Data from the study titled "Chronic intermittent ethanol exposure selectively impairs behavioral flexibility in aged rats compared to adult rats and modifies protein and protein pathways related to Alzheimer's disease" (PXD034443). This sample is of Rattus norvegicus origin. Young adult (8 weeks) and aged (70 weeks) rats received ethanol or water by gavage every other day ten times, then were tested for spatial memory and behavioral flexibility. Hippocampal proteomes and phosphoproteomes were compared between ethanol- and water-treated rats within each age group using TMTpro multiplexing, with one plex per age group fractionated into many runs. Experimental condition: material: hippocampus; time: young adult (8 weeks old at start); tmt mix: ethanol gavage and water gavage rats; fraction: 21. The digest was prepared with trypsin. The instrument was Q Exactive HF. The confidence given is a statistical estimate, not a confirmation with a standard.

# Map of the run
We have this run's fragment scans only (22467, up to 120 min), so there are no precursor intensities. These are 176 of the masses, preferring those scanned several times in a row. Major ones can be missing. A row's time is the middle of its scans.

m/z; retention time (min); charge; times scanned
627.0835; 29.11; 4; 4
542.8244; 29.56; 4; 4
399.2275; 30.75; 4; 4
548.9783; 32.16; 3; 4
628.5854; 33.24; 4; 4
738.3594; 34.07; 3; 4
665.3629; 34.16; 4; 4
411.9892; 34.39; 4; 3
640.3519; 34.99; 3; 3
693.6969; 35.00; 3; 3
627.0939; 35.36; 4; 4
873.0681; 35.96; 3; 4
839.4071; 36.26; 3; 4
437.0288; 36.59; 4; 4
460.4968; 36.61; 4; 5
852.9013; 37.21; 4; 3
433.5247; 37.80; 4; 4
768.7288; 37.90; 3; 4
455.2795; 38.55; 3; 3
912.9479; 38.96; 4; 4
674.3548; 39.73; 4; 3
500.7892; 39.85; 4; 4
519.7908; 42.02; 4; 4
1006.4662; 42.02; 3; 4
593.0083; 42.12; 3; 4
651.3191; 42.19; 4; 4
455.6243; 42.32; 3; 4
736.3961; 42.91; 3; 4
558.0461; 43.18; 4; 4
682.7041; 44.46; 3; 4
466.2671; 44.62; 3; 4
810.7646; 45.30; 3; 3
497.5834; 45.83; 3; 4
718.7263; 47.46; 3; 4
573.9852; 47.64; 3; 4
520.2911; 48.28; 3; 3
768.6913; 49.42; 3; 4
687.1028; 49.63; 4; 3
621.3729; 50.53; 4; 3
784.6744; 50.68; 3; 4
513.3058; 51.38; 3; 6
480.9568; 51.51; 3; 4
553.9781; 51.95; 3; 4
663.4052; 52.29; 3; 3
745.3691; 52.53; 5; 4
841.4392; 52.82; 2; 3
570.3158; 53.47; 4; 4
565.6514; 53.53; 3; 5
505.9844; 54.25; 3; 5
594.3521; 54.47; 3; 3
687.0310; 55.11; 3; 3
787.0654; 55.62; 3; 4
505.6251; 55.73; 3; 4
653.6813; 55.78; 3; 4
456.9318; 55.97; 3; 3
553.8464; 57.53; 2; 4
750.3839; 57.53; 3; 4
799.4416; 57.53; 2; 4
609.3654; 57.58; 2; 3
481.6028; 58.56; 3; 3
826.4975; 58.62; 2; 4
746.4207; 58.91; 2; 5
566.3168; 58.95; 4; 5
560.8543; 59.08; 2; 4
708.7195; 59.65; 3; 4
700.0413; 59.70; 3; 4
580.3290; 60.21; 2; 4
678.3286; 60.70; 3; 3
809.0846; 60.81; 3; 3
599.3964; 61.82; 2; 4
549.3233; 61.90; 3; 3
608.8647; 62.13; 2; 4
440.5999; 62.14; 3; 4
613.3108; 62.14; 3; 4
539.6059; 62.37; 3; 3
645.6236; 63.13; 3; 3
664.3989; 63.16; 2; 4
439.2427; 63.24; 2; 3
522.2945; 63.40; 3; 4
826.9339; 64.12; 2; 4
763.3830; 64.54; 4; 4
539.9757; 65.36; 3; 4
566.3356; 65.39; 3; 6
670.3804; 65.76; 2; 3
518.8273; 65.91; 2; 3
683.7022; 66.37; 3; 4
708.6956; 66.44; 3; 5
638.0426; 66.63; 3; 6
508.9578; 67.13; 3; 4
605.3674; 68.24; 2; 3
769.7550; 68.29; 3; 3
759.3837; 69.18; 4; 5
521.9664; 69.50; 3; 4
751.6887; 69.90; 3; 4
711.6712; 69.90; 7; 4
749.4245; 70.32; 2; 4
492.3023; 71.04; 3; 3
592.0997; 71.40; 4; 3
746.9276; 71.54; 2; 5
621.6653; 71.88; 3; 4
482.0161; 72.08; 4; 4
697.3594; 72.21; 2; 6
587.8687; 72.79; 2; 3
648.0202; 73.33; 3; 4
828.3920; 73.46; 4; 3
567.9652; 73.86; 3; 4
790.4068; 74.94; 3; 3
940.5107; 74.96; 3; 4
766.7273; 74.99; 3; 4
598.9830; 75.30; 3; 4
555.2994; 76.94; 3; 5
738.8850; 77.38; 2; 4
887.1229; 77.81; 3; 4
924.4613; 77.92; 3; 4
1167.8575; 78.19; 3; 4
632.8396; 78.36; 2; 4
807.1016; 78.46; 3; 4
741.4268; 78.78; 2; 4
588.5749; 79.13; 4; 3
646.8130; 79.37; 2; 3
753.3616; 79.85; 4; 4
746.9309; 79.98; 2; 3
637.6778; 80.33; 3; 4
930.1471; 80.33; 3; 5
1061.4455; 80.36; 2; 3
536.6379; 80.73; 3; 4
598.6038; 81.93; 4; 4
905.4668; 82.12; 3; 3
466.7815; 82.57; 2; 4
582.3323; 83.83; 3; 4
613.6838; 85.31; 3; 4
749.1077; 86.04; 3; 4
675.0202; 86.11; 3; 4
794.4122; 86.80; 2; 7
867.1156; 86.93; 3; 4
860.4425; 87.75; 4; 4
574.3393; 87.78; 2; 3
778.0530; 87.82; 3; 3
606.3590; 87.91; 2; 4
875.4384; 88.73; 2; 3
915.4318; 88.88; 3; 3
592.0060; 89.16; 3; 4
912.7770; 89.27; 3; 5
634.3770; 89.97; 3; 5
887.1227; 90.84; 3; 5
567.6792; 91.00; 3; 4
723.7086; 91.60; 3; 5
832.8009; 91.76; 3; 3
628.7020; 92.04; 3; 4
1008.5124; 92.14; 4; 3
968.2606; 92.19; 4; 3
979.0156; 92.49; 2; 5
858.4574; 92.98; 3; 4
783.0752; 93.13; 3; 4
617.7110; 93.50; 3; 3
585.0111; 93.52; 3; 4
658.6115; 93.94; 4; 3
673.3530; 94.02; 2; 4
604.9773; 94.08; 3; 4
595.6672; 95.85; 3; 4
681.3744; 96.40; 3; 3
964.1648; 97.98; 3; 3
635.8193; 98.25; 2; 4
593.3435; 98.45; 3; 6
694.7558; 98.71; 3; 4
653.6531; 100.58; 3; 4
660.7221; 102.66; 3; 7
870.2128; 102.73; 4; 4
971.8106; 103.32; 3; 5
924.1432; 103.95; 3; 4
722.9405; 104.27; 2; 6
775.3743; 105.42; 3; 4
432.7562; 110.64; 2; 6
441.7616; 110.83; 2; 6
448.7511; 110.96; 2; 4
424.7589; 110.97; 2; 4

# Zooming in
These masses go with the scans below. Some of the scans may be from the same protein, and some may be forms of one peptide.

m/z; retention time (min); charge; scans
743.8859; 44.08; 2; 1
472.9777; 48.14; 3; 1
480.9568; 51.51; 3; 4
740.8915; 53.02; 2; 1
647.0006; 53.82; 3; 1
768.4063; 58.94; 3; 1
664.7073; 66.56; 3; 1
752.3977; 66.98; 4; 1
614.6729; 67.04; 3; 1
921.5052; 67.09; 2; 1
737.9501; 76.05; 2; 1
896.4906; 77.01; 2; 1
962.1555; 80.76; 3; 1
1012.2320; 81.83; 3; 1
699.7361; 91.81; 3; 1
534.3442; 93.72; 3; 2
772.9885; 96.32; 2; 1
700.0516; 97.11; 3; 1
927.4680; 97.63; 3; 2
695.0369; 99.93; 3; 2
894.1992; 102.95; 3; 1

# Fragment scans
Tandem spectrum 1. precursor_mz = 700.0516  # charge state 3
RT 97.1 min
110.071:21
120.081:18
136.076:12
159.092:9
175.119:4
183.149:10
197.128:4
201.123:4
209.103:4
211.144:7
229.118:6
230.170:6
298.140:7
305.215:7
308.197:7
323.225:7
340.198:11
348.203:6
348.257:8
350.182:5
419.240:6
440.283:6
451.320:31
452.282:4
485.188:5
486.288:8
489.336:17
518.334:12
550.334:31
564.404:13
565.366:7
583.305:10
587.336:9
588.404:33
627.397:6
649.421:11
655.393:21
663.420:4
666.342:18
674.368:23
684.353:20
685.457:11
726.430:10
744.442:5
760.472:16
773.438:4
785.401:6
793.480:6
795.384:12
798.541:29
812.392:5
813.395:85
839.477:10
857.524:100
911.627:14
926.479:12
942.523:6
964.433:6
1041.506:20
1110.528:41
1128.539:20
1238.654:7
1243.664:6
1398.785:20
Match: [TMTpro]-DYTEIDSIPPLPLHAL
Conf.: 99%
Protein: Dmx-like 2 (Dmxl2, F1M3W5)
Peak annotations:
  110.071 imm(H)
  136.076 imm(Y)
  183.149 int(IP-CO)
  201.123 int(SI)
  209.103 int(HA)
  211.144 int(IP)
  229.118 int(ID)
  305.215 intact tag
  308.197 int(IPP)
  340.198 y3
  348.203 int(PLH)
  419.240 int(PLHA)
  518.334 int(PPLPL)
  550.334 y5
  583.305 b2
  655.393 int(PPLPLH)
  663.420 y6
  666.342 b3-H2O
  684.353 b3
  760.472 y7
  785.401 a4
  795.384 b4-H2O
  813.395 b4
  857.524 y8
  926.479 b5
  1041.506 b6
  1110.528 b7-H2O
  1128.539 b7

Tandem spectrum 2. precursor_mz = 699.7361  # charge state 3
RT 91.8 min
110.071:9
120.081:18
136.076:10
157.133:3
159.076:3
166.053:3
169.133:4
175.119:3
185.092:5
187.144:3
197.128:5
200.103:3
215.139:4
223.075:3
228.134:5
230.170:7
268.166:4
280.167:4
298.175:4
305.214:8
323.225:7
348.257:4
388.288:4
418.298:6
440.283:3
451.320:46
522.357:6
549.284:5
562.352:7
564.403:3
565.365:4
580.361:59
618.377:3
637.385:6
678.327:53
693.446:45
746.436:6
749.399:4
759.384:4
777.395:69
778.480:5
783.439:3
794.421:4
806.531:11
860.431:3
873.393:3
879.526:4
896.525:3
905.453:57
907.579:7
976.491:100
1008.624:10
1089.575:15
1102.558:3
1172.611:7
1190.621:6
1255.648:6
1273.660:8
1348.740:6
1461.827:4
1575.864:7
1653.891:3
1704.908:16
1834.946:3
Match: [TMTpro]-EDEVQAITTLIEK[TMTpro]
Conf.: 99%
Protein: Coiled-coil domain-containing protein 43 (Ccdc43, Q5BK07)
Peak annotations:
  187.144 int(IT-CO)
  197.128 int(IT-H2O)
  200.103 int(QA)
  215.139 int(IT)
  228.134 int(VQ)
  305.214 intact tag
  451.320 y1
  549.284 b2
  562.352 y2-H2O
  580.361 y2
  678.327 b3
  693.446 y3
  749.399 a4
  759.384 b4-H2O
  777.395 b4
  806.531 y4
  905.453 b5
  907.579 y5
  976.491 b6
  1008.624 y6
  1089.575 b7
  1172.611 b8-H2O
  1190.621 b8
  1273.660 b9-H2O

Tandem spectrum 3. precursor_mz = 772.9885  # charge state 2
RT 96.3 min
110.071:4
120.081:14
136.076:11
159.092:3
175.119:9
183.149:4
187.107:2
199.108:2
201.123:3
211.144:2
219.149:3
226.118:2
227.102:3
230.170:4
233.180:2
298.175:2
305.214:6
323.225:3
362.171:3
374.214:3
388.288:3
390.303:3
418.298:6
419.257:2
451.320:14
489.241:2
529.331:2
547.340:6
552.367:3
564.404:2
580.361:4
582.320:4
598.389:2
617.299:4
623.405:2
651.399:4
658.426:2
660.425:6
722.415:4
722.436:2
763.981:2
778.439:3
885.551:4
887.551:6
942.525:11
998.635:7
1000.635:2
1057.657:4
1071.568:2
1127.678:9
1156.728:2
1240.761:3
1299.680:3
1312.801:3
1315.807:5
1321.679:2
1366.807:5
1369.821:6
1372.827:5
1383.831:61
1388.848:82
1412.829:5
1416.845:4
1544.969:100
Match: [TMTpro]-LEILNLGVLTR
Conf.: 90%
Protein: PH domain leucine-rich repeat-containing protein phosphatase 2 (Phlpp2, D4A254)
Peak annotations:
  175.119 y1
  305.214 intact tag
  390.303 a1
  418.298 b1
  529.331 b2-H2O
  547.340 b2
  658.426 y6
  660.425 b3
  763.981 precursor-H2O(2+)
  885.551 y8
  887.551 b5
  998.635 y9
  1000.635 b6
  1057.657 b7
  1127.678 y10
  1156.728 b8
  1544.969 precursor

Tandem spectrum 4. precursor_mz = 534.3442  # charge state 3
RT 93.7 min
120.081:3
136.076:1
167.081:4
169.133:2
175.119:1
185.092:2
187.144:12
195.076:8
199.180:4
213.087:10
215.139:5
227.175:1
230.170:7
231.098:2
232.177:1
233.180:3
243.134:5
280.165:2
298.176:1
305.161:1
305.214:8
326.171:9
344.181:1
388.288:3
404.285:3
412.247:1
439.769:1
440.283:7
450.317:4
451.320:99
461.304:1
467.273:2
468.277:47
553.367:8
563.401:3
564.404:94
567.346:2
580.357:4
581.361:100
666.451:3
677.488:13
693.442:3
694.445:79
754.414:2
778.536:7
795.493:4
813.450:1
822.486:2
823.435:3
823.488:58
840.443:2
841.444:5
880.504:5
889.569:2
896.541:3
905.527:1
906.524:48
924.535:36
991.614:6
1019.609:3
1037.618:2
Match: [TMTpro]-YILETLLK[TMTpro]
Conf.: 99%
Protein: Aspartate--tRNA ligase, mitochondrial (Dars2, Q3KRD0)
Peak annotations:
  136.076 imm(Y)
  187.144 int(TL-CO)
  199.180 int(IL-CO)
  213.087 int(ET-H2O)
  215.139 int(TL)
  227.175 int(IL)
  231.098 int(ET)
  243.134 int(LE)
  305.214 intact tag
  326.171 int(LET-H2O)
  344.181 int(LET)
  440.283 a1
  451.320 y1
  468.277 b1
  553.367 a2
  564.404 y2
  581.361 b2
  666.451 a3
  677.488 y3
  694.445 b3
  778.536 y4
  795.493 a4
  823.488 b4
  889.569 y5-H2O
  896.541 a5
  906.524 b5-H2O
  924.535 b5
  1019.609 b6-H2O
  1037.618 b6

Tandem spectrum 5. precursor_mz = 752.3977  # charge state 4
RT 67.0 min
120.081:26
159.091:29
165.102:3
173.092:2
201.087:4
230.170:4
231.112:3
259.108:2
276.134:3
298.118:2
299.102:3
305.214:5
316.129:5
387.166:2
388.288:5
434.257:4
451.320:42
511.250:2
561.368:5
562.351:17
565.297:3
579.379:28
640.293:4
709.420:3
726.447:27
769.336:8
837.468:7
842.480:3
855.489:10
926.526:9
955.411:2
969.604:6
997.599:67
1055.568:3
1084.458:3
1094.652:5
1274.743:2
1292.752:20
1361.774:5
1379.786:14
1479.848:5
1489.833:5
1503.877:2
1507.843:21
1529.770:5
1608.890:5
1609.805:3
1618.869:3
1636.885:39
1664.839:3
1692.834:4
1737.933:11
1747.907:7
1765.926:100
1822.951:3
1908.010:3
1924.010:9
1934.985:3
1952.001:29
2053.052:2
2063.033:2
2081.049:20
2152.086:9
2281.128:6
Match: [TMTpro]-EMK[TMTpro]PPTSQEEWEAEFQK[TMTpro]
Conf.: 99%
Protein: COX15 homolog, cytochrome c oxidase assembly protein (Yeast), isoform CRA_a (Cox15, A6JHD6)
Peak annotations:
  120.081 imm(F)
  159.091 imm(W)
  173.092 int(EA-CO)
  201.087 int(EA)
  276.134 int(FQ)
  298.118 int(EW-H2O)
  305.214 intact tag
  316.129 int(EW)
  387.166 int(WEA)
  434.257 b1
  451.320 y1
  511.250 int(PPTSQ)
  561.368 y2-H2O
  562.351 y2-NH3
  565.297 b2
  579.379 y2
  640.293 int(PPTSQE)
  709.420 y3-NH3
  726.447 y3
  855.489 y4
  926.526 y5
  969.604 a3
  997.599 b3
  1055.568 y6
  1094.652 b4
  1274.743 b6-H2O
  1292.752 b6
  1361.774 b7-H2O
  1379.786 b7
  1479.848 a8
  1489.833 b8-H2O
  1507.843 b8
  1608.890 a9
  1618.869 b9-H2O
  1636.885 b9
  1737.933 a10
  1747.907 b10-H2O
  1765.926 b10
  1924.010 a11
  1934.985 b11-NH3
  1952.001 b11
  2053.052 a12
  2063.033 b12-H2O
  2081.049 b12
  2152.086 b13
  2281.128 b14

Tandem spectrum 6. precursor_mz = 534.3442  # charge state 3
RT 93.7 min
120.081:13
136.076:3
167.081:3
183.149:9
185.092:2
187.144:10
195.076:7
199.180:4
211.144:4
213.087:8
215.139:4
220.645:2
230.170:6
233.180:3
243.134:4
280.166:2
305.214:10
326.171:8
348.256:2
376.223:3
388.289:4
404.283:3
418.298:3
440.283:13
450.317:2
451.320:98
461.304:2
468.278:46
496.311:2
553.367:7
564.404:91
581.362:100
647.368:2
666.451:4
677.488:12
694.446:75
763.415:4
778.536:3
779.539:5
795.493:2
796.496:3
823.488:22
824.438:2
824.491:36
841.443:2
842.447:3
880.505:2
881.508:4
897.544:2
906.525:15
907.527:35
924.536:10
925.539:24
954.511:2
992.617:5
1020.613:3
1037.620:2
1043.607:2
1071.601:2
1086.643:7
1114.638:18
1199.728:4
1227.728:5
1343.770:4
The same precursor as scan 4 and at about the same time. Shared peaks include scan 4's b3, b4, b5, b6, y1, y2, y3 and y4.
Match: [TMTpro]-YILETLLK[TMTpro]
Conf.: 99%
Protein: Aspartate--tRNA ligase, mitochondrial (Dars2, Q3KRD0)
Peak annotations:
  136.076 imm(Y)
  187.144 int(TL-CO)
  215.139 int(TL)
  243.134 int(LE)
  305.214 intact tag
  440.283 a1
  451.320 y1
  468.278 b1
  553.367 a2
  564.404 y2
  581.362 b2
  666.451 a3
  677.488 y3
  694.446 b3
  778.536 y4
  795.493 a4
  823.488 b4
  906.525 b5-H2O
  924.536 b5
  1037.620 b6

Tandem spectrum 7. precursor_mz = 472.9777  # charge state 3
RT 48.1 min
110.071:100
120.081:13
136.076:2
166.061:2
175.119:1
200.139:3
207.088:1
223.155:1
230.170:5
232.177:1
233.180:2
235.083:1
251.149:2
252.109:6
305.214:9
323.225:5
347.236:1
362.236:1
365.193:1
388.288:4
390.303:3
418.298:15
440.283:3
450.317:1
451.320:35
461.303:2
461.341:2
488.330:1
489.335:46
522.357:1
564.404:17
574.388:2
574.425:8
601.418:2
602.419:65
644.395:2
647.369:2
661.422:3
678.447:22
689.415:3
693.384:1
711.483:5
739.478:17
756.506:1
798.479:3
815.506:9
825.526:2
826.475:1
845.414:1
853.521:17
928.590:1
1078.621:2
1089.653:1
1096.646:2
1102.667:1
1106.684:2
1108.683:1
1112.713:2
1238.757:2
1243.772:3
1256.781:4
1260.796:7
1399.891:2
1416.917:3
Match: [TMTpro]-LALHNIK[TMTpro]
Conf.: 99%
Protein: Dmx-like 2 (Dmxl2, F1M3W5)
Peak annotations:
  110.071 imm(H)
  223.155 int(LH-CO)
  251.149 int(LH)
  252.109 int(HN)
  305.214 intact tag
  365.193 int(LHN)
  390.303 a1
  418.298 b1
  451.320 y1
  461.341 a2
  489.335 b2
  564.404 y2
  574.425 a3
  602.419 b3
  661.422 y3-NH3
  678.447 y3
  711.483 a4
  739.478 b4
  798.479 y4-NH3
  815.506 y4
  825.526 a5
  853.521 b5
  928.590 y5
  1416.917 precursor

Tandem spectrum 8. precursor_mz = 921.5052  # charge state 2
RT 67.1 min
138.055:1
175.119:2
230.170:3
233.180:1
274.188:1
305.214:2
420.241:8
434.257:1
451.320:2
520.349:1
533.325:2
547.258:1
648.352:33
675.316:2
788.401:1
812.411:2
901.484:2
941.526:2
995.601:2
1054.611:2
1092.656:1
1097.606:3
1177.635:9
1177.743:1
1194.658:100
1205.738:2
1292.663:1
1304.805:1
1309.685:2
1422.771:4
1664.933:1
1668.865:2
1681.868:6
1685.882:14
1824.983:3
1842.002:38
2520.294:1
Match: [TMTpro]-DIDPPVLIQGNSNR
Conf.: 99%
Protein: Protein MON2 homolog (Mon2, D3ZCG3)
Peak annotations:
  175.119 y1
  305.214 intact tag
  420.241 b1
  520.349 int(PPVLI)
  533.325 b2
  547.258 y5
  648.352 b3
  675.316 y6
  788.401 y7
  901.484 y8
  941.526 b6
  1054.611 b7
  1097.606 y10
  1177.635 y11-NH3
  1194.658 y11
  1292.663 y12-NH3
  1309.685 y12
  1422.771 y13
  1842.002 precursor

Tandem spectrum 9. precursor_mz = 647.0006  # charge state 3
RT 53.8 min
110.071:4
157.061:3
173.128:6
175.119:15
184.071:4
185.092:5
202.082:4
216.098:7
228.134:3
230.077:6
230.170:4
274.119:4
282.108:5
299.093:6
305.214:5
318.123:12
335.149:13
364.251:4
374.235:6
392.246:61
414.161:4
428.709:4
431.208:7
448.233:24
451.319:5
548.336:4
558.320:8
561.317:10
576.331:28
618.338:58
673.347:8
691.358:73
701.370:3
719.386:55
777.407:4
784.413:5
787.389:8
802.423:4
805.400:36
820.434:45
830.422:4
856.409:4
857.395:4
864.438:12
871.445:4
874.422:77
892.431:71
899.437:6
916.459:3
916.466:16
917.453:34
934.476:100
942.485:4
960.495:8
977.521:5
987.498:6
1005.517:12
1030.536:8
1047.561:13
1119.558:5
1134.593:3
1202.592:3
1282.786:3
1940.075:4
Match: [TMTpro]-SPSDNSLNTTGIIC[Carbamidomethyl]R
Conf.: 99%
Protein: Trafficking protein particle complex subunit 10 (Trappc10, F1MAQ4)
Peak annotations:
  175.119 y1
  184.071 int(NS-H2O)
  185.092 int(PS)
  202.082 int(NS)
  216.098 int(NT)
  228.134 int(LN)
  230.077 int(DN)
  274.119 int(IC[Carbamidomethyl])
  305.214 intact tag
  318.123 y2-NH3
  335.149 y2
  364.251 a1
  392.246 b1
  414.161 int(PSDN)
  431.208 y3-NH3
  448.233 y3
  548.336 a3
  558.320 b3-H2O
  561.317 y4
  576.331 b3
  618.338 y5
  673.347 b4-H2O
  691.358 b4
  701.370 y6-H2O
  719.386 y6
  777.407 a5
  787.389 b5-H2O
  802.423 y7-H2O
  805.400 b5
  820.434 y7
  864.438 a6
  874.422 b6-H2O
  892.431 b6
  916.466 y8-H2O
  917.453 y8-NH3
  934.476 y8
  977.521 a7
  987.498 b7-H2O
  1005.517 b7
  1030.536 y9-NH3
  1047.561 y9
  1119.558 b8
  1134.593 y10
  1202.592 b9-H2O

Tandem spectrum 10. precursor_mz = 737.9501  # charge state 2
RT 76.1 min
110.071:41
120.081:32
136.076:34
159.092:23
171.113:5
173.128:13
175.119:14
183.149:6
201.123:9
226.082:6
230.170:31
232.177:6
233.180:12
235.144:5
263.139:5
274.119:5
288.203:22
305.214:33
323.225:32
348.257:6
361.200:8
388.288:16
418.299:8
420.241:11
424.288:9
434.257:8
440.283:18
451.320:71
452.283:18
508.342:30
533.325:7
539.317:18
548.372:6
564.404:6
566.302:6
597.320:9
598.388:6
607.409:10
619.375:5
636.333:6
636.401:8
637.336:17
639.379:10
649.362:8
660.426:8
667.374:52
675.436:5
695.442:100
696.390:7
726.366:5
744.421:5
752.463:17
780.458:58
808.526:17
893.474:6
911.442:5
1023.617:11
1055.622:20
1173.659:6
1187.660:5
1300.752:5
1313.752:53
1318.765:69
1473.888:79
Match: [TMTpro]-FSQLPFK[TMTpro]
Conf.: 99%
Protein: NEDD4-binding protein 1 (N4bp1, D3ZT79)
Peak annotations:
  120.081 imm(F)
  305.214 intact tag
  424.288 a1
  451.320 y1
  452.283 b1
  539.317 b2
  598.388 y2
  639.379 a3
  649.362 b3-H2O
  667.374 b3
  695.442 y3
  752.463 a4
  780.458 b4
  808.526 y4
  1023.617 y6

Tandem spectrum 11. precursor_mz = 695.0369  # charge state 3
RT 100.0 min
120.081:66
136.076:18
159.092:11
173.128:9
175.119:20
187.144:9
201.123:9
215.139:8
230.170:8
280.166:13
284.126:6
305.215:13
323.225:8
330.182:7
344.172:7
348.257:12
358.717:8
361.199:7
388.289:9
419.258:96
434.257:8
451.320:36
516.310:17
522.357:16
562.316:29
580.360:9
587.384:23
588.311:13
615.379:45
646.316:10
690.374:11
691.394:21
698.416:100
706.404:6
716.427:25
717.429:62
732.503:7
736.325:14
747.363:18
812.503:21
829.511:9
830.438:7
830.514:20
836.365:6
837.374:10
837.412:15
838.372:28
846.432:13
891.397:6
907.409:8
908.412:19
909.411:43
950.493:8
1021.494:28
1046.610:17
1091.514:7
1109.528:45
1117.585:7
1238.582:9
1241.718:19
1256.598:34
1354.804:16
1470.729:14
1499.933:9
Match: [TMTpro]-NPVTIFSLATNEMWR
Conf.: 99%
Protein: Single-stranded DNA-binding protein, mitochondrial (Ssbp1, P28042)
Peak annotations:
  120.081 imm(F)
  159.092 imm(W)
  175.119 y1
  305.215 intact tag
  344.172 y2-NH3
  361.199 y2
  419.258 b1
  516.310 b2
  587.384 a3
  615.379 b3
  698.416 b4-H2O
  716.427 b4
  829.511 b5
  836.365 y6
  907.409 y7

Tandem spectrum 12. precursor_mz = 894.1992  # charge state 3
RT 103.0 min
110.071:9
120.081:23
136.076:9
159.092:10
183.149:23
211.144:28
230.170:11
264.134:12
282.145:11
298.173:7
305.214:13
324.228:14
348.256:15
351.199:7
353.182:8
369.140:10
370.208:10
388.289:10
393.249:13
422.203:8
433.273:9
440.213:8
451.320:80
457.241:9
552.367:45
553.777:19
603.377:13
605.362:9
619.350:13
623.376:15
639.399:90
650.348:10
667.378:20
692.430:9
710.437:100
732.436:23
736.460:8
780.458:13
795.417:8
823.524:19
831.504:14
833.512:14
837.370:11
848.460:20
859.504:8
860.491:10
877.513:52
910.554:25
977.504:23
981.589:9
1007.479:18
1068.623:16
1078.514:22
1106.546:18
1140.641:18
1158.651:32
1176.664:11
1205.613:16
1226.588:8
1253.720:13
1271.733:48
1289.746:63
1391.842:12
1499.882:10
Match: QLQSPLPLPTTLPLLSASIASTK[TMTpro]
Conf.: 99%
Protein: Dmx-like 2 (Dmxl2, F1M3W5)
Peak annotations:
  183.149 int(PL-CO)
  211.144 int(PL)
  298.173 int(SPL)
  305.214 intact tag
  324.228 int(LPL)
  353.182 b3-NH3
  370.208 b3
  440.213 b4-NH3
  451.320 y1
  457.241 b4
  552.367 y2
  623.376 int(PLPTTL)
  639.399 y3
  650.348 b6-NH3
  667.378 b6
  692.430 y4-H2O
  710.437 y4
  823.524 y5
  859.504 b8-H2O
  860.491 b8-NH3
  877.513 b8
  910.554 y6
  981.589 y7
  1068.623 y8
  1158.651 b11-H2O
  1176.664 b11
  1271.733 b12-H2O
  1289.746 b12
  1391.842 y11
  1499.882 b14

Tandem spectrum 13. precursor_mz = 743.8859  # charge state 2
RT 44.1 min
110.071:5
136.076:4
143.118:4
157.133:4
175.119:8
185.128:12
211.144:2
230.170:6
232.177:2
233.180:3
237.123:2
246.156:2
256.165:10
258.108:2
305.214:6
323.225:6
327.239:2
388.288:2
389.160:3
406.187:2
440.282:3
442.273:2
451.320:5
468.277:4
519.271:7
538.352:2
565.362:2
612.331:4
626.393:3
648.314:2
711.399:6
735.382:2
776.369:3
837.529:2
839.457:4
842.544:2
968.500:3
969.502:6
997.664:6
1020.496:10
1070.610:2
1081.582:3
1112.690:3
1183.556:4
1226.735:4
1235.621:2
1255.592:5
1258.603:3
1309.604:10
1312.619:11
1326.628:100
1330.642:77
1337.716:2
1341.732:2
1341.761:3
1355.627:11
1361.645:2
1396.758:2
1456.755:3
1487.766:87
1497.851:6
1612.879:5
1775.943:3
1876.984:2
Match: [TMTpro]-YGSVQEIC[Carbamidomethyl]AR
Conf.: 90%
Protein: Plasma membrane calcium-transporting ATPase 4 (Atp2b4, Q64542)
Peak annotations:
  136.076 imm(Y)
  175.119 y1
  246.156 y2
  305.214 intact tag
  389.160 y3-NH3
  406.187 y3
  440.282 a1
  468.277 b1
  519.271 y4
  612.331 b3
  648.314 y5
  711.399 b4
  776.369 y6
  839.457 b5
  968.500 b6
  1081.582 b7

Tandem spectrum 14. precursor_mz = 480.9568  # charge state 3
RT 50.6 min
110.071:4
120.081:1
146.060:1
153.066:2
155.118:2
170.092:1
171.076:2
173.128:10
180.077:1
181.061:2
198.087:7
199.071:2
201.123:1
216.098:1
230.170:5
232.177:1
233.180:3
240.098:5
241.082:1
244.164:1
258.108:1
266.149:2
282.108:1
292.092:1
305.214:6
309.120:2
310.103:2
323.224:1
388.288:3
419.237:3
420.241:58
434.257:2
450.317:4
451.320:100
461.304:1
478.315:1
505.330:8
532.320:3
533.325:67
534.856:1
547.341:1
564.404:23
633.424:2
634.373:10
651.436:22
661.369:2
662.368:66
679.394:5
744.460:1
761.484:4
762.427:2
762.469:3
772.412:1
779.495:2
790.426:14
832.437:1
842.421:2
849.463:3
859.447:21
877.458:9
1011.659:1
Match: [TMTpro]-DIEQSIK[TMTpro]
Conf.: 99%
Protein: Annexin A4 (Anxa4, P55260)
Peak annotations:
  173.128 int(SI-CO)
  198.087 int(QS-H2O)
  201.123 int(SI)
  216.098 int(QS)
  240.098 int(EQ-H2O)
  258.108 int(EQ)
  305.214 intact tag
  420.241 b1
  451.320 y1
  505.330 a2
  533.325 b2
  564.404 y2
  633.424 y3-H2O
  634.373 a3
  651.436 y3
  662.368 b3
  761.484 y4-H2O
  762.427 a4
  762.469 y4-NH3
  772.412 b4-H2O
  779.495 y4
  790.426 b4
  849.463 a5
  859.447 b5-H2O
  877.458 b5

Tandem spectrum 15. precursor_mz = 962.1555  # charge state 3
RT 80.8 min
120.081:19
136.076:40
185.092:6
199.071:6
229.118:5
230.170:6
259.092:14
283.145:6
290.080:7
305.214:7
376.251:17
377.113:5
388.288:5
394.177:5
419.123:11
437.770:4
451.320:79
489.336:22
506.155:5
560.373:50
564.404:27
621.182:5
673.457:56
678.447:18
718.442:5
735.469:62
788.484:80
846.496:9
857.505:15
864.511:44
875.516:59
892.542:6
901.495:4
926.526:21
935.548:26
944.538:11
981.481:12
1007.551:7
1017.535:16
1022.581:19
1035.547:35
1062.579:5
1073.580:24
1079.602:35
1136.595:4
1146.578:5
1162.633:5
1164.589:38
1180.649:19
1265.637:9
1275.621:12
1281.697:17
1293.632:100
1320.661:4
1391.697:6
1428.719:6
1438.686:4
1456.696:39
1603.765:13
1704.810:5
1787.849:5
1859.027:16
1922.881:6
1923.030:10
Match: [TMTpro]-ALALDSC[Carbamidomethyl]EEYFTTGSAEGNIK[TMTpro]
Conf.: 99%
Protein: Dmx-like 2 (Dmxl2, F1M3W5)
Peak annotations:
  120.081 imm(F)
  136.076 imm(Y)
  229.118 int(LD)
  259.092 int(EE)
  290.080 int(C[Carbamidomethyl]E)
  305.214 intact tag
  376.251 b1
  377.113 int(SC[Carbamidomethyl]E)
  419.123 int(C[Carbamidomethyl]EE)
  451.320 y1
  489.336 b2
  506.155 int(SC[Carbamidomethyl]EE)
  560.373 b3
  564.404 y2
  673.457 b4
  678.447 y3
  718.442 y4-NH3
  735.469 y4
  788.484 b5
  846.496 y5-H2O
  857.505 b6-H2O
  864.511 y5
  875.516 b6
  935.548 y6
  1007.551 a7
  1017.535 b7-H2O
  1022.581 y7
  1035.547 b7
  1062.579 y8-NH3
  1079.602 y8
  1136.595 a8
  1146.578 b8-H2O
  1162.633 y9-H2O
  1164.589 b8
  1180.649 y9
  1265.637 a9
  1275.621 b9-H2O
  1281.697 y10
  1293.632 b9
  1438.686 b10-H2O
  1456.696 b10
  1603.765 b11
  1704.810 b12
  1787.849 b13-H2O

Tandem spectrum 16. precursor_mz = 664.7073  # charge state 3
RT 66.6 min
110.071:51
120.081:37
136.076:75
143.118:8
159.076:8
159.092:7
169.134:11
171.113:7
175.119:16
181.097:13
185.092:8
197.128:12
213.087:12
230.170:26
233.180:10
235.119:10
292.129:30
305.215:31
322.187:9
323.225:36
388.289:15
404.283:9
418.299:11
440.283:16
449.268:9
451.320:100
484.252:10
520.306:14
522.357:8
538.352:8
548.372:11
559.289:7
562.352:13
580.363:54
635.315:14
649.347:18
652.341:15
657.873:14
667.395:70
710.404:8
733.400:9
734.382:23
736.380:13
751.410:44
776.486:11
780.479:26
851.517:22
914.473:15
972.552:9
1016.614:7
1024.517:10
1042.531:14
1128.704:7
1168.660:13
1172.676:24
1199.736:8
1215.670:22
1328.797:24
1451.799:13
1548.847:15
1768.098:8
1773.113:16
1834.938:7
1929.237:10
Match: QLQNPAVYQVALSEK[TMTpro]
Conf.: 99%
Protein: Nicotinate phosphoribosyltransferase (Naprt, Q6XQN1)
Peak annotations:
  136.076 imm(Y)
  143.118 int(AV-CO)
  171.113 int(AV)
  292.129 int(YQ)
  305.215 intact tag
  451.320 y1
  484.252 b4
  559.289 int(PAVYQ)
  562.352 y2-H2O
  580.363 y2
  635.315 b6-NH3
  652.341 b6
  667.395 y3
  733.400 b7-H2O
  734.382 b7-NH3
  751.410 b7
  780.479 y4
  851.517 y5
  914.473 b8
  1024.517 b9-H2O
  1042.531 b9

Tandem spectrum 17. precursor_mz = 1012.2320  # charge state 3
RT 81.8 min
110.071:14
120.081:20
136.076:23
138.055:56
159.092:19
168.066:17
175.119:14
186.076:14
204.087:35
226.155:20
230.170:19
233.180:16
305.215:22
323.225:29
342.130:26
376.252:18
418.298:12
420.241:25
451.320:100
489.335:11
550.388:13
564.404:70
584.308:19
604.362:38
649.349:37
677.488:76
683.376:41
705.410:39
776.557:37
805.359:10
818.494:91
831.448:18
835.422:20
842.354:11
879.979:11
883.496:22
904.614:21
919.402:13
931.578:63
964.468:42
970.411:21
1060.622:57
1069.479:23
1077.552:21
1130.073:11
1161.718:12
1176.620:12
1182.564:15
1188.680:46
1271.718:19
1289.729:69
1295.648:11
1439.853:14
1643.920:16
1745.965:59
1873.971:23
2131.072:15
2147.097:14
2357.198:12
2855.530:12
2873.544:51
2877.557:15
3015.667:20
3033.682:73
Match: ALDTLLEQTPK[TMTpro]EDDEQQVIIK[TMTpro]
Conf.: 90%
Protein: Dmx-like 2 (Dmxl2, F1M3W5)
Peak annotations:
  305.215 intact tag
  451.320 y1
  564.404 y2
  677.488 y3
  776.557 y4
  879.979 b13(2+)
  904.614 y5
  1130.073 b17(2+)
  1161.718 y7
  1643.920 b12
  1873.971 b14
  2131.072 b16

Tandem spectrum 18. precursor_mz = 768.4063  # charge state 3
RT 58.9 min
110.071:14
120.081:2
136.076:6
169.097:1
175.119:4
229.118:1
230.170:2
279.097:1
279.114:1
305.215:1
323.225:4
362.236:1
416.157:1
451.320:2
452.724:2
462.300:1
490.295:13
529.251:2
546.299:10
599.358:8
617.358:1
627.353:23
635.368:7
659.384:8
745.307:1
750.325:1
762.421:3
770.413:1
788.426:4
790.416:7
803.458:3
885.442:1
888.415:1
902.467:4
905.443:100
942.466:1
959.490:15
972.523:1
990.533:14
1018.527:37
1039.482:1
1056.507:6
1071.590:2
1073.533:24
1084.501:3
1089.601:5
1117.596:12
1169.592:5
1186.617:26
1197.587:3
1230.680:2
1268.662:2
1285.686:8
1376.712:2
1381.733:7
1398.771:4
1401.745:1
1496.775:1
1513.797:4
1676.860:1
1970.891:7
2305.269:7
Match: [TMTpro]-GQHYDLVLNGNEIGGGSIR
Conf.: 99%
Protein: Aspartate--tRNA ligase, mitochondrial (Dars2, Q3KRD0)
Peak annotations:
  110.071 imm(H)
  136.076 imm(Y)
  175.119 y1
  229.118 int(DL)
  279.097 int(YD)
  305.215 intact tag
  362.236 b1
  416.157 int(HYD)
  462.300 a2
  490.295 b2
  546.299 y6
  599.358 a3
  627.353 b3
  659.384 y7
  762.421 a4
  770.413 y8-H2O
  788.426 y8
  790.416 b4
  885.442 y9-NH3
  888.415 b5-NH3
  902.467 y9
  905.443 b5
  942.466 y10-NH3
  959.490 y10
  990.533 a6
  1018.527 b6
  1056.507 y11-NH3
  1073.533 y11
  1089.601 a7
  1117.596 b7
  1169.592 y12-NH3
  1186.617 y12
  1230.680 b8
  1268.662 y13-NH3
  1285.686 y13
  1381.733 y14-NH3
  1398.771 y14
  1401.745 b10
  1496.775 y15-NH3
  1513.797 y15
  1676.860 y16

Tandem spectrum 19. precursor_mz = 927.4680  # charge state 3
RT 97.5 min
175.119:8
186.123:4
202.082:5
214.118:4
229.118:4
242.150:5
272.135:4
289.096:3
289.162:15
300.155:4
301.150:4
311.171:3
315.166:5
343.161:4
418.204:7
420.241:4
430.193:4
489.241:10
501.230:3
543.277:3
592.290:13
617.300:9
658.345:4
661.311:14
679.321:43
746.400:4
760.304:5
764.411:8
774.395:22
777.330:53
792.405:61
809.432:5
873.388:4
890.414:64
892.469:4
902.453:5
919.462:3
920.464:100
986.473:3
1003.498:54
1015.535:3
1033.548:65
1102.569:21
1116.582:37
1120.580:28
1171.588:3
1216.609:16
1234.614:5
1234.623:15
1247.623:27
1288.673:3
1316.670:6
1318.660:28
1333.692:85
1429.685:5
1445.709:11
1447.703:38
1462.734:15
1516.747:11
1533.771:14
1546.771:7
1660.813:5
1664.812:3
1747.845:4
Match: [TMTpro]-DGDSLQLSNVEAMLILC[Carbamidomethyl]QAENR
Conf.: 99%
Protein: Trafficking protein particle complex subunit 10 (Trappc10, F1MAQ4)
Peak annotations:
  175.119 y1
  186.123 int(NV-CO)
  202.082 int(SN)
  214.118 int(NV)
  229.118 int(VE)
  242.150 int(LQ)
  272.135 y2-NH3
  289.096 int(C[Carbamidomethyl]Q)
  289.162 y2
  300.155 int(VEA)
  301.150 int(SNV)
  315.166 int(LSN)
  343.161 int(NVE)
  418.204 y3
  420.241 b1
  430.193 int(SNVE)
  489.241 y4
  592.290 b3
  617.300 y5
  661.311 b4-H2O
  679.321 b4
  760.304 y6-NH3
  764.411 a5
  774.395 b5-H2O
  777.330 y6
  792.405 b5
  873.388 y7-NH3
  890.414 y7
  892.469 a6
  902.453 b6-H2O
  920.464 b6
  986.473 y8-NH3
  1003.498 y8
  1015.535 b7-H2O
  1033.548 b7
  1102.569 b8-H2O
  1116.582 y9
  1120.580 b8
  1216.609 b9-H2O
  1234.623 b9
  1247.623 y10
  1316.670 b10-NH3
  1318.660 y11
  1333.692 b10
  1429.685 y12-H2O
  1445.709 b11-NH3
  1447.703 y12
  1462.734 b11
  1516.747 b12-NH3
  1533.771 b12
  1546.771 y13
  1660.813 y14
  1664.812 b13
  1747.845 y15

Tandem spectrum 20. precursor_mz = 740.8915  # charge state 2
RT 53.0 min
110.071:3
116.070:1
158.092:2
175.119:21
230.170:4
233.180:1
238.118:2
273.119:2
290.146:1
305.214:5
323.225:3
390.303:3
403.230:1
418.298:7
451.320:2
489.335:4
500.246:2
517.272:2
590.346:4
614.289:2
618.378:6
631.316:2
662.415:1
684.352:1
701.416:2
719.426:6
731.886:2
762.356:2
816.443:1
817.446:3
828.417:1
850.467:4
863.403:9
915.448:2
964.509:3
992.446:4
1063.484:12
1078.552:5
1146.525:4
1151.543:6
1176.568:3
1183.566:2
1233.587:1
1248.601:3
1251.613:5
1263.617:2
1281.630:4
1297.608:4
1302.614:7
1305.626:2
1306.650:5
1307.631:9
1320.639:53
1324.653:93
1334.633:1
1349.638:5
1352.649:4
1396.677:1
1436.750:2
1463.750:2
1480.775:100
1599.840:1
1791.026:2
Match: [TMTpro]-LAETMNNIDR
Conf.: 99%
Protein: Formin-binding protein 1-like (Fnbp1l, Q2HWF0)
Peak annotations:
  158.092 y1-NH3
  175.119 y1
  273.119 y2-NH3
  290.146 y2
  305.214 intact tag
  390.303 a1
  403.230 y3
  418.298 b1
  489.335 b2
  500.246 y4-NH3
  517.272 y4
  614.289 y5-NH3
  618.378 b3
  631.316 y5
  701.416 b4-H2O
  719.426 b4
  731.886 precursor-H2O(2+)
  762.356 y6
  850.467 b5
  863.403 y7
  964.509 b6
  992.446 y8
  1063.484 y9
  1078.552 b7
  1480.775 precursor

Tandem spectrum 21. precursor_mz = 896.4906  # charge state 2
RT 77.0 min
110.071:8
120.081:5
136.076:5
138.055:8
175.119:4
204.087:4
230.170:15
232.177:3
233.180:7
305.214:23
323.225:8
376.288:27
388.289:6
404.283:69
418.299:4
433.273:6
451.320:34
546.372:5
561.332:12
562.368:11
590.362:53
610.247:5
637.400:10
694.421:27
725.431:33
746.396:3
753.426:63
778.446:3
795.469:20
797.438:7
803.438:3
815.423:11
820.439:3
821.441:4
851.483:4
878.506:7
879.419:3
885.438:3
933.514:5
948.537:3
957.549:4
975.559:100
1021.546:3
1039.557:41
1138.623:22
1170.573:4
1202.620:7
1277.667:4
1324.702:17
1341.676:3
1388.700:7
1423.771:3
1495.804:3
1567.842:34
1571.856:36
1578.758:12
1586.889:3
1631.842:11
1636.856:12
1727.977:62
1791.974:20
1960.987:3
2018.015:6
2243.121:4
Match: [TMTpro]-VWYPM[Oxidation]TGWK[TMTpro]
Conf.: 99%
Protein: Dmx-like 2 (Dmxl2, F1M3W5)
Peak annotations:
  136.076 imm(Y)
  305.214 intact tag
  376.288 a1
  404.283 b1
  451.320 y1
  562.368 a2
  590.362 b2
  637.400 y2
  694.421 y3
  725.431 a3
  753.426 b3
  778.446 y4-NH3
  795.469 y4
  878.506 y5-CH4SO
  933.514 b5-CH4SO
  975.559 y6-CH4SO
  1021.546 y6-H2O
  1039.557 y6
  1138.623 y7-CH4SO
  1202.620 y7
  1277.667 b8-CH4SO
  1324.702 y8-CH4SO
  1388.700 y8
  1791.974 precursor

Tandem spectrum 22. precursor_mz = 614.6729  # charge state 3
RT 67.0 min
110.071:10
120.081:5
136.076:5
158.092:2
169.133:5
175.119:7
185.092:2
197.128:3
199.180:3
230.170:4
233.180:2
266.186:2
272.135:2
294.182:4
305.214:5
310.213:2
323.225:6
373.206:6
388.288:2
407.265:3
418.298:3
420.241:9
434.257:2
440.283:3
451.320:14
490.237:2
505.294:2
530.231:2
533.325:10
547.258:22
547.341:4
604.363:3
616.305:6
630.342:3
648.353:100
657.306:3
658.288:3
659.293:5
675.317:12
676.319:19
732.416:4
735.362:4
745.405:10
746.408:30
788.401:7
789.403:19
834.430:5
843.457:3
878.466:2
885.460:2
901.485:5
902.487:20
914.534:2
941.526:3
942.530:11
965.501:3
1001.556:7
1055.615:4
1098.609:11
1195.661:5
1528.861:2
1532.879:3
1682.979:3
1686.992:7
The same neutral mass as scan 8, in a different charge state and at about the same time. Shared peaks include scan 8's b2, b3, b6, y1, y5, y6, y7 and y8.
Match: [TMTpro]-DIDPPVLIQGNSNR
Conf.: 99%
Protein: Protein MON2 homolog (Mon2, D3ZCG3)
Peak annotations:
  158.092 y1-NH3
  169.133 int(PV-CO)
  175.119 y1
  197.128 int(PV)
  272.135 y2-NH3
  294.182 int(PPV)
  305.214 intact tag
  310.213 int(PVL)
  407.265 int(PPVL)
  420.241 b1
  490.237 y4
  530.231 y5-NH3
  533.325 b2
  547.258 y5
  630.342 b3-H2O
  648.353 b3
  657.306 y6-H2O
  658.288 y6-NH3
  675.317 y6
  745.405 b4
  788.401 y7
  901.485 y8
  941.526 b6

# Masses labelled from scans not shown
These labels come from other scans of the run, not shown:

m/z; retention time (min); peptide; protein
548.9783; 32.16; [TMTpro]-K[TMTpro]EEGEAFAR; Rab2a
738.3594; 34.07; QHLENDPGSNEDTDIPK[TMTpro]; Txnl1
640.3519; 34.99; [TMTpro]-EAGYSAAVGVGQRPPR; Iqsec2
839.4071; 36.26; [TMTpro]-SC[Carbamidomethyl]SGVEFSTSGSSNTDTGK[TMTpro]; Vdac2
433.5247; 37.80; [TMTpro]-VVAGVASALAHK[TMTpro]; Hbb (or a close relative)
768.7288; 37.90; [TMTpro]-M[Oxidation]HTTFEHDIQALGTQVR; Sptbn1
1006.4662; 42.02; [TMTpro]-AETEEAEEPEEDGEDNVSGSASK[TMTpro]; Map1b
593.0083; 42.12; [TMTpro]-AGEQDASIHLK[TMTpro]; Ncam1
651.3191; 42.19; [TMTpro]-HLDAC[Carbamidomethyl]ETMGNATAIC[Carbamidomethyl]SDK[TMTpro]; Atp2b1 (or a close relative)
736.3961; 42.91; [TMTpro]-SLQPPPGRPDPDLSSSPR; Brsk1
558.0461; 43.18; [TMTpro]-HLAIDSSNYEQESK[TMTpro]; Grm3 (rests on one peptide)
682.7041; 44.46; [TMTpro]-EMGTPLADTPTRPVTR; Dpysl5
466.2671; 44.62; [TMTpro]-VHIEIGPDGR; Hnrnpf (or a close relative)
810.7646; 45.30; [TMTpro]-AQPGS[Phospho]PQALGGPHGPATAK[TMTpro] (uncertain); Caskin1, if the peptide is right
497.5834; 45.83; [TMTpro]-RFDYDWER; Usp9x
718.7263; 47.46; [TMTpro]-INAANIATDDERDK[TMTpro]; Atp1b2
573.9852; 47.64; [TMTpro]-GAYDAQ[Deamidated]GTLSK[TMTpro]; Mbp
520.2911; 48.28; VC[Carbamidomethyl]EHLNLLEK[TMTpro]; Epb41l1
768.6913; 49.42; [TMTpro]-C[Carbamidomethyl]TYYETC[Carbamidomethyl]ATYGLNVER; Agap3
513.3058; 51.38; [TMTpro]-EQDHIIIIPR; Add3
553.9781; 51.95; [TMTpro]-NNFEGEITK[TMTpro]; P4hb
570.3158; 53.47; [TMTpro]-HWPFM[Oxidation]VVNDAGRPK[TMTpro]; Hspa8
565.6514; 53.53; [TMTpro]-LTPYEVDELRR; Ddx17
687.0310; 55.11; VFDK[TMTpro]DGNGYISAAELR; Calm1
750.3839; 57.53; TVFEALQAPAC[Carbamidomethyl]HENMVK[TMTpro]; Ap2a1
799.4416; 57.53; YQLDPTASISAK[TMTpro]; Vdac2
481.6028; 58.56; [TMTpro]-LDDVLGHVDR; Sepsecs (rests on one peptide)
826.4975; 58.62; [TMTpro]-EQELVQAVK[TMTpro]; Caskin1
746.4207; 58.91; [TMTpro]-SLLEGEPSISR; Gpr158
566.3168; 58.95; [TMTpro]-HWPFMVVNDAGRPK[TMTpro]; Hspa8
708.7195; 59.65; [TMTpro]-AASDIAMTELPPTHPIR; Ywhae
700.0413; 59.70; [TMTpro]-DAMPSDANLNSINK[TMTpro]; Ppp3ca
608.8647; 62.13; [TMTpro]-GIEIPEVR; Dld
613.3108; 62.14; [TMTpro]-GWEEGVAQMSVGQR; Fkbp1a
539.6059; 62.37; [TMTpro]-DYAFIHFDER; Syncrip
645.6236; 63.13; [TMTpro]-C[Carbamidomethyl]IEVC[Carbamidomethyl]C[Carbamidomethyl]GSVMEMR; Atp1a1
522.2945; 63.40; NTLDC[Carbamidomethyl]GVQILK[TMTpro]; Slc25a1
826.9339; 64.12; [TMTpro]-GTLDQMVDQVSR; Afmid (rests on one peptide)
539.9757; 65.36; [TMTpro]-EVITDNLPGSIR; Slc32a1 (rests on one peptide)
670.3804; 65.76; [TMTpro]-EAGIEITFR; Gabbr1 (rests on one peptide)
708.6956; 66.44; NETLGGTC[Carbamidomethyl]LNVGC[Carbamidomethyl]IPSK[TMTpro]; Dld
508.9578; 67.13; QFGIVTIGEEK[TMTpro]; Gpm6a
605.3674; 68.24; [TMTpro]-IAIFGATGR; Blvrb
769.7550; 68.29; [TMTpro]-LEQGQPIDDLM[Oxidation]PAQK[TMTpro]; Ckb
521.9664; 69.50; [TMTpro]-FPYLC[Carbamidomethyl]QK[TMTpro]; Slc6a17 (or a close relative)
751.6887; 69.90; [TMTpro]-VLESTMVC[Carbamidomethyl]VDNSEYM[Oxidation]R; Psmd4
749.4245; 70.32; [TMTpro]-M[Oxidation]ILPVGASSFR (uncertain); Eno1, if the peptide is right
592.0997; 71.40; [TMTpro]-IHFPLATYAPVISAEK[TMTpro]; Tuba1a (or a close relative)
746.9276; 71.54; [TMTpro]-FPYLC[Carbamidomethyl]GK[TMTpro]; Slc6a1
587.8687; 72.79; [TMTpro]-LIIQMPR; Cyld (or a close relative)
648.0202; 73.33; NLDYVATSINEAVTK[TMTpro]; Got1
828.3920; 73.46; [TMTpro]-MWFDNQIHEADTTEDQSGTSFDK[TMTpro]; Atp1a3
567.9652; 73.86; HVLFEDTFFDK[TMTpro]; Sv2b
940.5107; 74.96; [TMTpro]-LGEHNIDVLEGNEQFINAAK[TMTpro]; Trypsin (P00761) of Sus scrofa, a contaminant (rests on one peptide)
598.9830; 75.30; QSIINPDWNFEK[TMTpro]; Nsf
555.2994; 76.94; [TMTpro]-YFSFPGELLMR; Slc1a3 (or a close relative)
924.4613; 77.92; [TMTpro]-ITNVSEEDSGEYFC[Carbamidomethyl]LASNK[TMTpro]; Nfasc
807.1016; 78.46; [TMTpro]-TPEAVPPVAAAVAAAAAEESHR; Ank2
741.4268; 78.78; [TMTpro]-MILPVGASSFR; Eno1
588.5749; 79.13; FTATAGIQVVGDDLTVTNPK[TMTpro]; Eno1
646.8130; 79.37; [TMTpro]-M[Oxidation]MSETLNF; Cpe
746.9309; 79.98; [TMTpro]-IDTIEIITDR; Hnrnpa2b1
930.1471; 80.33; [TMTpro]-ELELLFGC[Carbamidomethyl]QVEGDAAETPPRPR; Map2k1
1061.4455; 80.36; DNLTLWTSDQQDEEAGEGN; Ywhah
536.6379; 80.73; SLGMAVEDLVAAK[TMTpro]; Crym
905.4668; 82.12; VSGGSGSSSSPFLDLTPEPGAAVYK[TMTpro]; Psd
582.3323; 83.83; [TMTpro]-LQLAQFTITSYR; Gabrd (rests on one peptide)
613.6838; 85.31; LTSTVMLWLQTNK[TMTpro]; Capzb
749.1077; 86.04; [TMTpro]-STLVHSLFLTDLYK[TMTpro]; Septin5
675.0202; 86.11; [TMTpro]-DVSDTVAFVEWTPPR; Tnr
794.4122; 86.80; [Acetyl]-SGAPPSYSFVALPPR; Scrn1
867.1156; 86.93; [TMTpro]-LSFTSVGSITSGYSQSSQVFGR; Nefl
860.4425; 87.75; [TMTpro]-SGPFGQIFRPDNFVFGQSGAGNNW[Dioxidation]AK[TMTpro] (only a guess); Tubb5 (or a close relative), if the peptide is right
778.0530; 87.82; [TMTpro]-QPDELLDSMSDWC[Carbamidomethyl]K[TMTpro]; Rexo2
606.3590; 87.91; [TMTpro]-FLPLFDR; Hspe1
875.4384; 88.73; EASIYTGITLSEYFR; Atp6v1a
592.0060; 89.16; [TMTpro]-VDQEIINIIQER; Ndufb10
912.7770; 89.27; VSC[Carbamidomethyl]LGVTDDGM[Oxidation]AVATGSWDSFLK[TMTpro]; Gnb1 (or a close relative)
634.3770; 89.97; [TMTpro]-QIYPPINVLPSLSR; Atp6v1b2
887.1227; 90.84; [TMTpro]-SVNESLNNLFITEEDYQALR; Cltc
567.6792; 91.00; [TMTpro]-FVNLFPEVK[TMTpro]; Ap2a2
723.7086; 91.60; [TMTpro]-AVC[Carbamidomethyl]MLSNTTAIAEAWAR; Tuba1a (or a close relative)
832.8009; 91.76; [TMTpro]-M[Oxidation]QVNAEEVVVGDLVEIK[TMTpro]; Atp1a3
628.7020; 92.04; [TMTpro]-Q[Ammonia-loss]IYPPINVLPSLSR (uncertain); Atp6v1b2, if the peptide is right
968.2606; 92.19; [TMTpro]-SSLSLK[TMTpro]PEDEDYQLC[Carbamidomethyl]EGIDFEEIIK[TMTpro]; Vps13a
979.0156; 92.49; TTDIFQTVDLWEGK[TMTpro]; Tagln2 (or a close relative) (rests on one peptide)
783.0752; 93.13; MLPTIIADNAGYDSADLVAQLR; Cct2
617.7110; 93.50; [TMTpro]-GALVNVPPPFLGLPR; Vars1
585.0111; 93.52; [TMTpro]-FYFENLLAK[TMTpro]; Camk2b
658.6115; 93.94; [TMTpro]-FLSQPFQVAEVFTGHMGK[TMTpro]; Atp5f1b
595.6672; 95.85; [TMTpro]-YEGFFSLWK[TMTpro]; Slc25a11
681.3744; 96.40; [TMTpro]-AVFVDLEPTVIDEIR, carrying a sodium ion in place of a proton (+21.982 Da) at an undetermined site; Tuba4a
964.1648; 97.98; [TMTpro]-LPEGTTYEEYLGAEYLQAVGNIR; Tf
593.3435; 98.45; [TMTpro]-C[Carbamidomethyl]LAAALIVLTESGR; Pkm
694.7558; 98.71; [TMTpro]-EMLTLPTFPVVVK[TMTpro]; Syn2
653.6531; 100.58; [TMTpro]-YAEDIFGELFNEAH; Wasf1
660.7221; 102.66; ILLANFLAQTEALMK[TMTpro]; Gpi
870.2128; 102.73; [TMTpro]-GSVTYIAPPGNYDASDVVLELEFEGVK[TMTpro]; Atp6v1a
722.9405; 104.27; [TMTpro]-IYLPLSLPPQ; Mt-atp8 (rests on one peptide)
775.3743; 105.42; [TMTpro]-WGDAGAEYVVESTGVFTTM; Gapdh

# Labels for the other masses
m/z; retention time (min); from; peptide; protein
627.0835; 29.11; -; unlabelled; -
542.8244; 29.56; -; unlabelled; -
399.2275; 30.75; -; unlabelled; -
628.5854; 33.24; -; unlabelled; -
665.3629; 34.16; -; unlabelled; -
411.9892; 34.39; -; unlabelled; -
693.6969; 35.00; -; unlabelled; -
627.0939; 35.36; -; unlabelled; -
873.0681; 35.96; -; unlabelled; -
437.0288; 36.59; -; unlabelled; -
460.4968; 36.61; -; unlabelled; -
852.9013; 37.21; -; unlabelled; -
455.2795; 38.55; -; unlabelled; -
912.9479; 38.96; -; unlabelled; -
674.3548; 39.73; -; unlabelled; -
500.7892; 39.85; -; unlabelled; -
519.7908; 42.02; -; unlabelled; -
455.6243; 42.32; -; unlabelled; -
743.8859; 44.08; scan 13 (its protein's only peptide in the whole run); [TMTpro]-YGSVQEIC[Carbamidomethyl]AR; Atp2b4 (rests on one peptide)
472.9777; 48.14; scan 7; [TMTpro]-LALHNIK[TMTpro]; Dmxl2
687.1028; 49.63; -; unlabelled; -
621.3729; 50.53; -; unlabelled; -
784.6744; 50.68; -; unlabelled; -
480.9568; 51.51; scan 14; [TMTpro]-DIEQSIK[TMTpro]; Anxa4
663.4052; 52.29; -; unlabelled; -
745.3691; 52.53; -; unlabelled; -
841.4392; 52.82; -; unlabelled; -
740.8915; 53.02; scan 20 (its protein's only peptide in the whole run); [TMTpro]-LAETMNNIDR; Fnbp1l (rests on one peptide)
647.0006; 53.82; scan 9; [TMTpro]-SPSDNSLNTTGIIC[Carbamidomethyl]R; Trappc10
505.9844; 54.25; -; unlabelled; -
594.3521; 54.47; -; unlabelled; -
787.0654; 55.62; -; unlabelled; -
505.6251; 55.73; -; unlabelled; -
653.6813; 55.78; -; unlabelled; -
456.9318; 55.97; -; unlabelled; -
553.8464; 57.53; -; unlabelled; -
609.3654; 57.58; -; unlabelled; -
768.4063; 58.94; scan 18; [TMTpro]-GQHYDLVLNGNEIGGGSIR; Dars2
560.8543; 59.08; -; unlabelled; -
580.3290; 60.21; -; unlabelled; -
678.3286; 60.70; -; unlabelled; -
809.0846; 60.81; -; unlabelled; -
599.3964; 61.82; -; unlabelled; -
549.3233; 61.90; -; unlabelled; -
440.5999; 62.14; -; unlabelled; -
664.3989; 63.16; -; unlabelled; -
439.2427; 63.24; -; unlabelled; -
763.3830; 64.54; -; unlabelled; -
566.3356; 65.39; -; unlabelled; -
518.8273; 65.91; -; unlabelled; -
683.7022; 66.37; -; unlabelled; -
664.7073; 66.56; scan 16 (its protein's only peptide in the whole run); QLQNPAVYQVALSEK[TMTpro]; Naprt (rests on one peptide)
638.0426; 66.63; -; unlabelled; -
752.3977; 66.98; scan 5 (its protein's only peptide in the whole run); [TMTpro]-EMK[TMTpro]PPTSQEEWEAEFQK[TMTpro]; Cox15 (rests on one peptide)
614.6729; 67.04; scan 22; [TMTpro]-DIDPPVLIQGNSNR; Mon2
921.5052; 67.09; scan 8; [TMTpro]-DIDPPVLIQGNSNR; Mon2
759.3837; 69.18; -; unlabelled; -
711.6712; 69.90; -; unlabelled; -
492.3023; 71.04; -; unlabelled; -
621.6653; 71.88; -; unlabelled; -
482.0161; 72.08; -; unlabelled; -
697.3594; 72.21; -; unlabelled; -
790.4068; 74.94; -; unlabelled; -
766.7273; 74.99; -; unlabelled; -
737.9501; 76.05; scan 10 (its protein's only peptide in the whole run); [TMTpro]-FSQLPFK[TMTpro]; N4bp1 (rests on one peptide)
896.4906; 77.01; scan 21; [TMTpro]-VWYPM[Oxidation]TGWK[TMTpro]; Dmxl2
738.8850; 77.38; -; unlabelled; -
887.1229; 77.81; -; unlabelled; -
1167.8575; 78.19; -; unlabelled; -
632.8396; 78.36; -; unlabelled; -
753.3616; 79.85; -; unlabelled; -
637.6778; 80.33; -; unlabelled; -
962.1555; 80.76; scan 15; [TMTpro]-ALALDSC[Carbamidomethyl]EEYFTTGSAEGNIK[TMTpro]; Dmxl2
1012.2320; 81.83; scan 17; ALDTLLEQTPK[TMTpro]EDDEQQVIIK[TMTpro]; Dmxl2
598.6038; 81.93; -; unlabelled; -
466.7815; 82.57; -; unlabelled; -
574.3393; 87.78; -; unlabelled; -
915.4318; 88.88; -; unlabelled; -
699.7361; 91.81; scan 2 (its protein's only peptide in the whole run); [TMTpro]-EDEVQAITTLIEK[TMTpro]; Ccdc43 (rests on one peptide)
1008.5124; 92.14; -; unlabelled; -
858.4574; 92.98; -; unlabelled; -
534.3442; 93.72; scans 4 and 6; [TMTpro]-YILETLLK[TMTpro]; Dars2
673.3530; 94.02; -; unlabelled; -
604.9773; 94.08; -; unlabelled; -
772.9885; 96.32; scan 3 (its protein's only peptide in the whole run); [TMTpro]-LEILNLGVLTR; Phlpp2 (rests on one peptide)
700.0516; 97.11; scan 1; [TMTpro]-DYTEIDSIPPLPLHAL; Dmxl2
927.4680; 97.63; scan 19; [TMTpro]-DGDSLQLSNVEAMLILC[Carbamidomethyl]QAENR; Trappc10
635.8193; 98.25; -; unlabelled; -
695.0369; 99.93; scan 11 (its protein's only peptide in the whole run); [TMTpro]-NPVTIFSLATNEMWR; Ssbp1 (rests on one peptide)
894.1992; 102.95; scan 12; QLQSPLPLPTTLPLLSASIASTK[TMTpro]; Dmxl2
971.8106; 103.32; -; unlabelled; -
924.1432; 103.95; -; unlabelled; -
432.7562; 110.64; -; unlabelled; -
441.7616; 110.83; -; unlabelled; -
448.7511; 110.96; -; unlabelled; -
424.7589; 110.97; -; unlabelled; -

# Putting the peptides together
- Scans 1, 7, 12, 15, 17 and 21: 6 peptides of Dmx-like 2 (Dmxl2, F1M3W5). These scans cover residues 196-204, 1420-1435, 1812-1832, 2191-2213, 2516-2522 and 2967-2987 of its 3056 residues.
- Scans 4, 6 and 18: 2 peptides of Aspartate--tRNA ligase, mitochondrial (Dars2, Q3KRD0). These scans cover residues 523-541 and 550-557 of its 652 residues.
- Scans 9 and 19: 2 peptides of Trafficking protein particle complex subunit 10 (Trappc10, F1MAQ4). These scans cover residues 683-697 and 817-838 of its 1259 residues.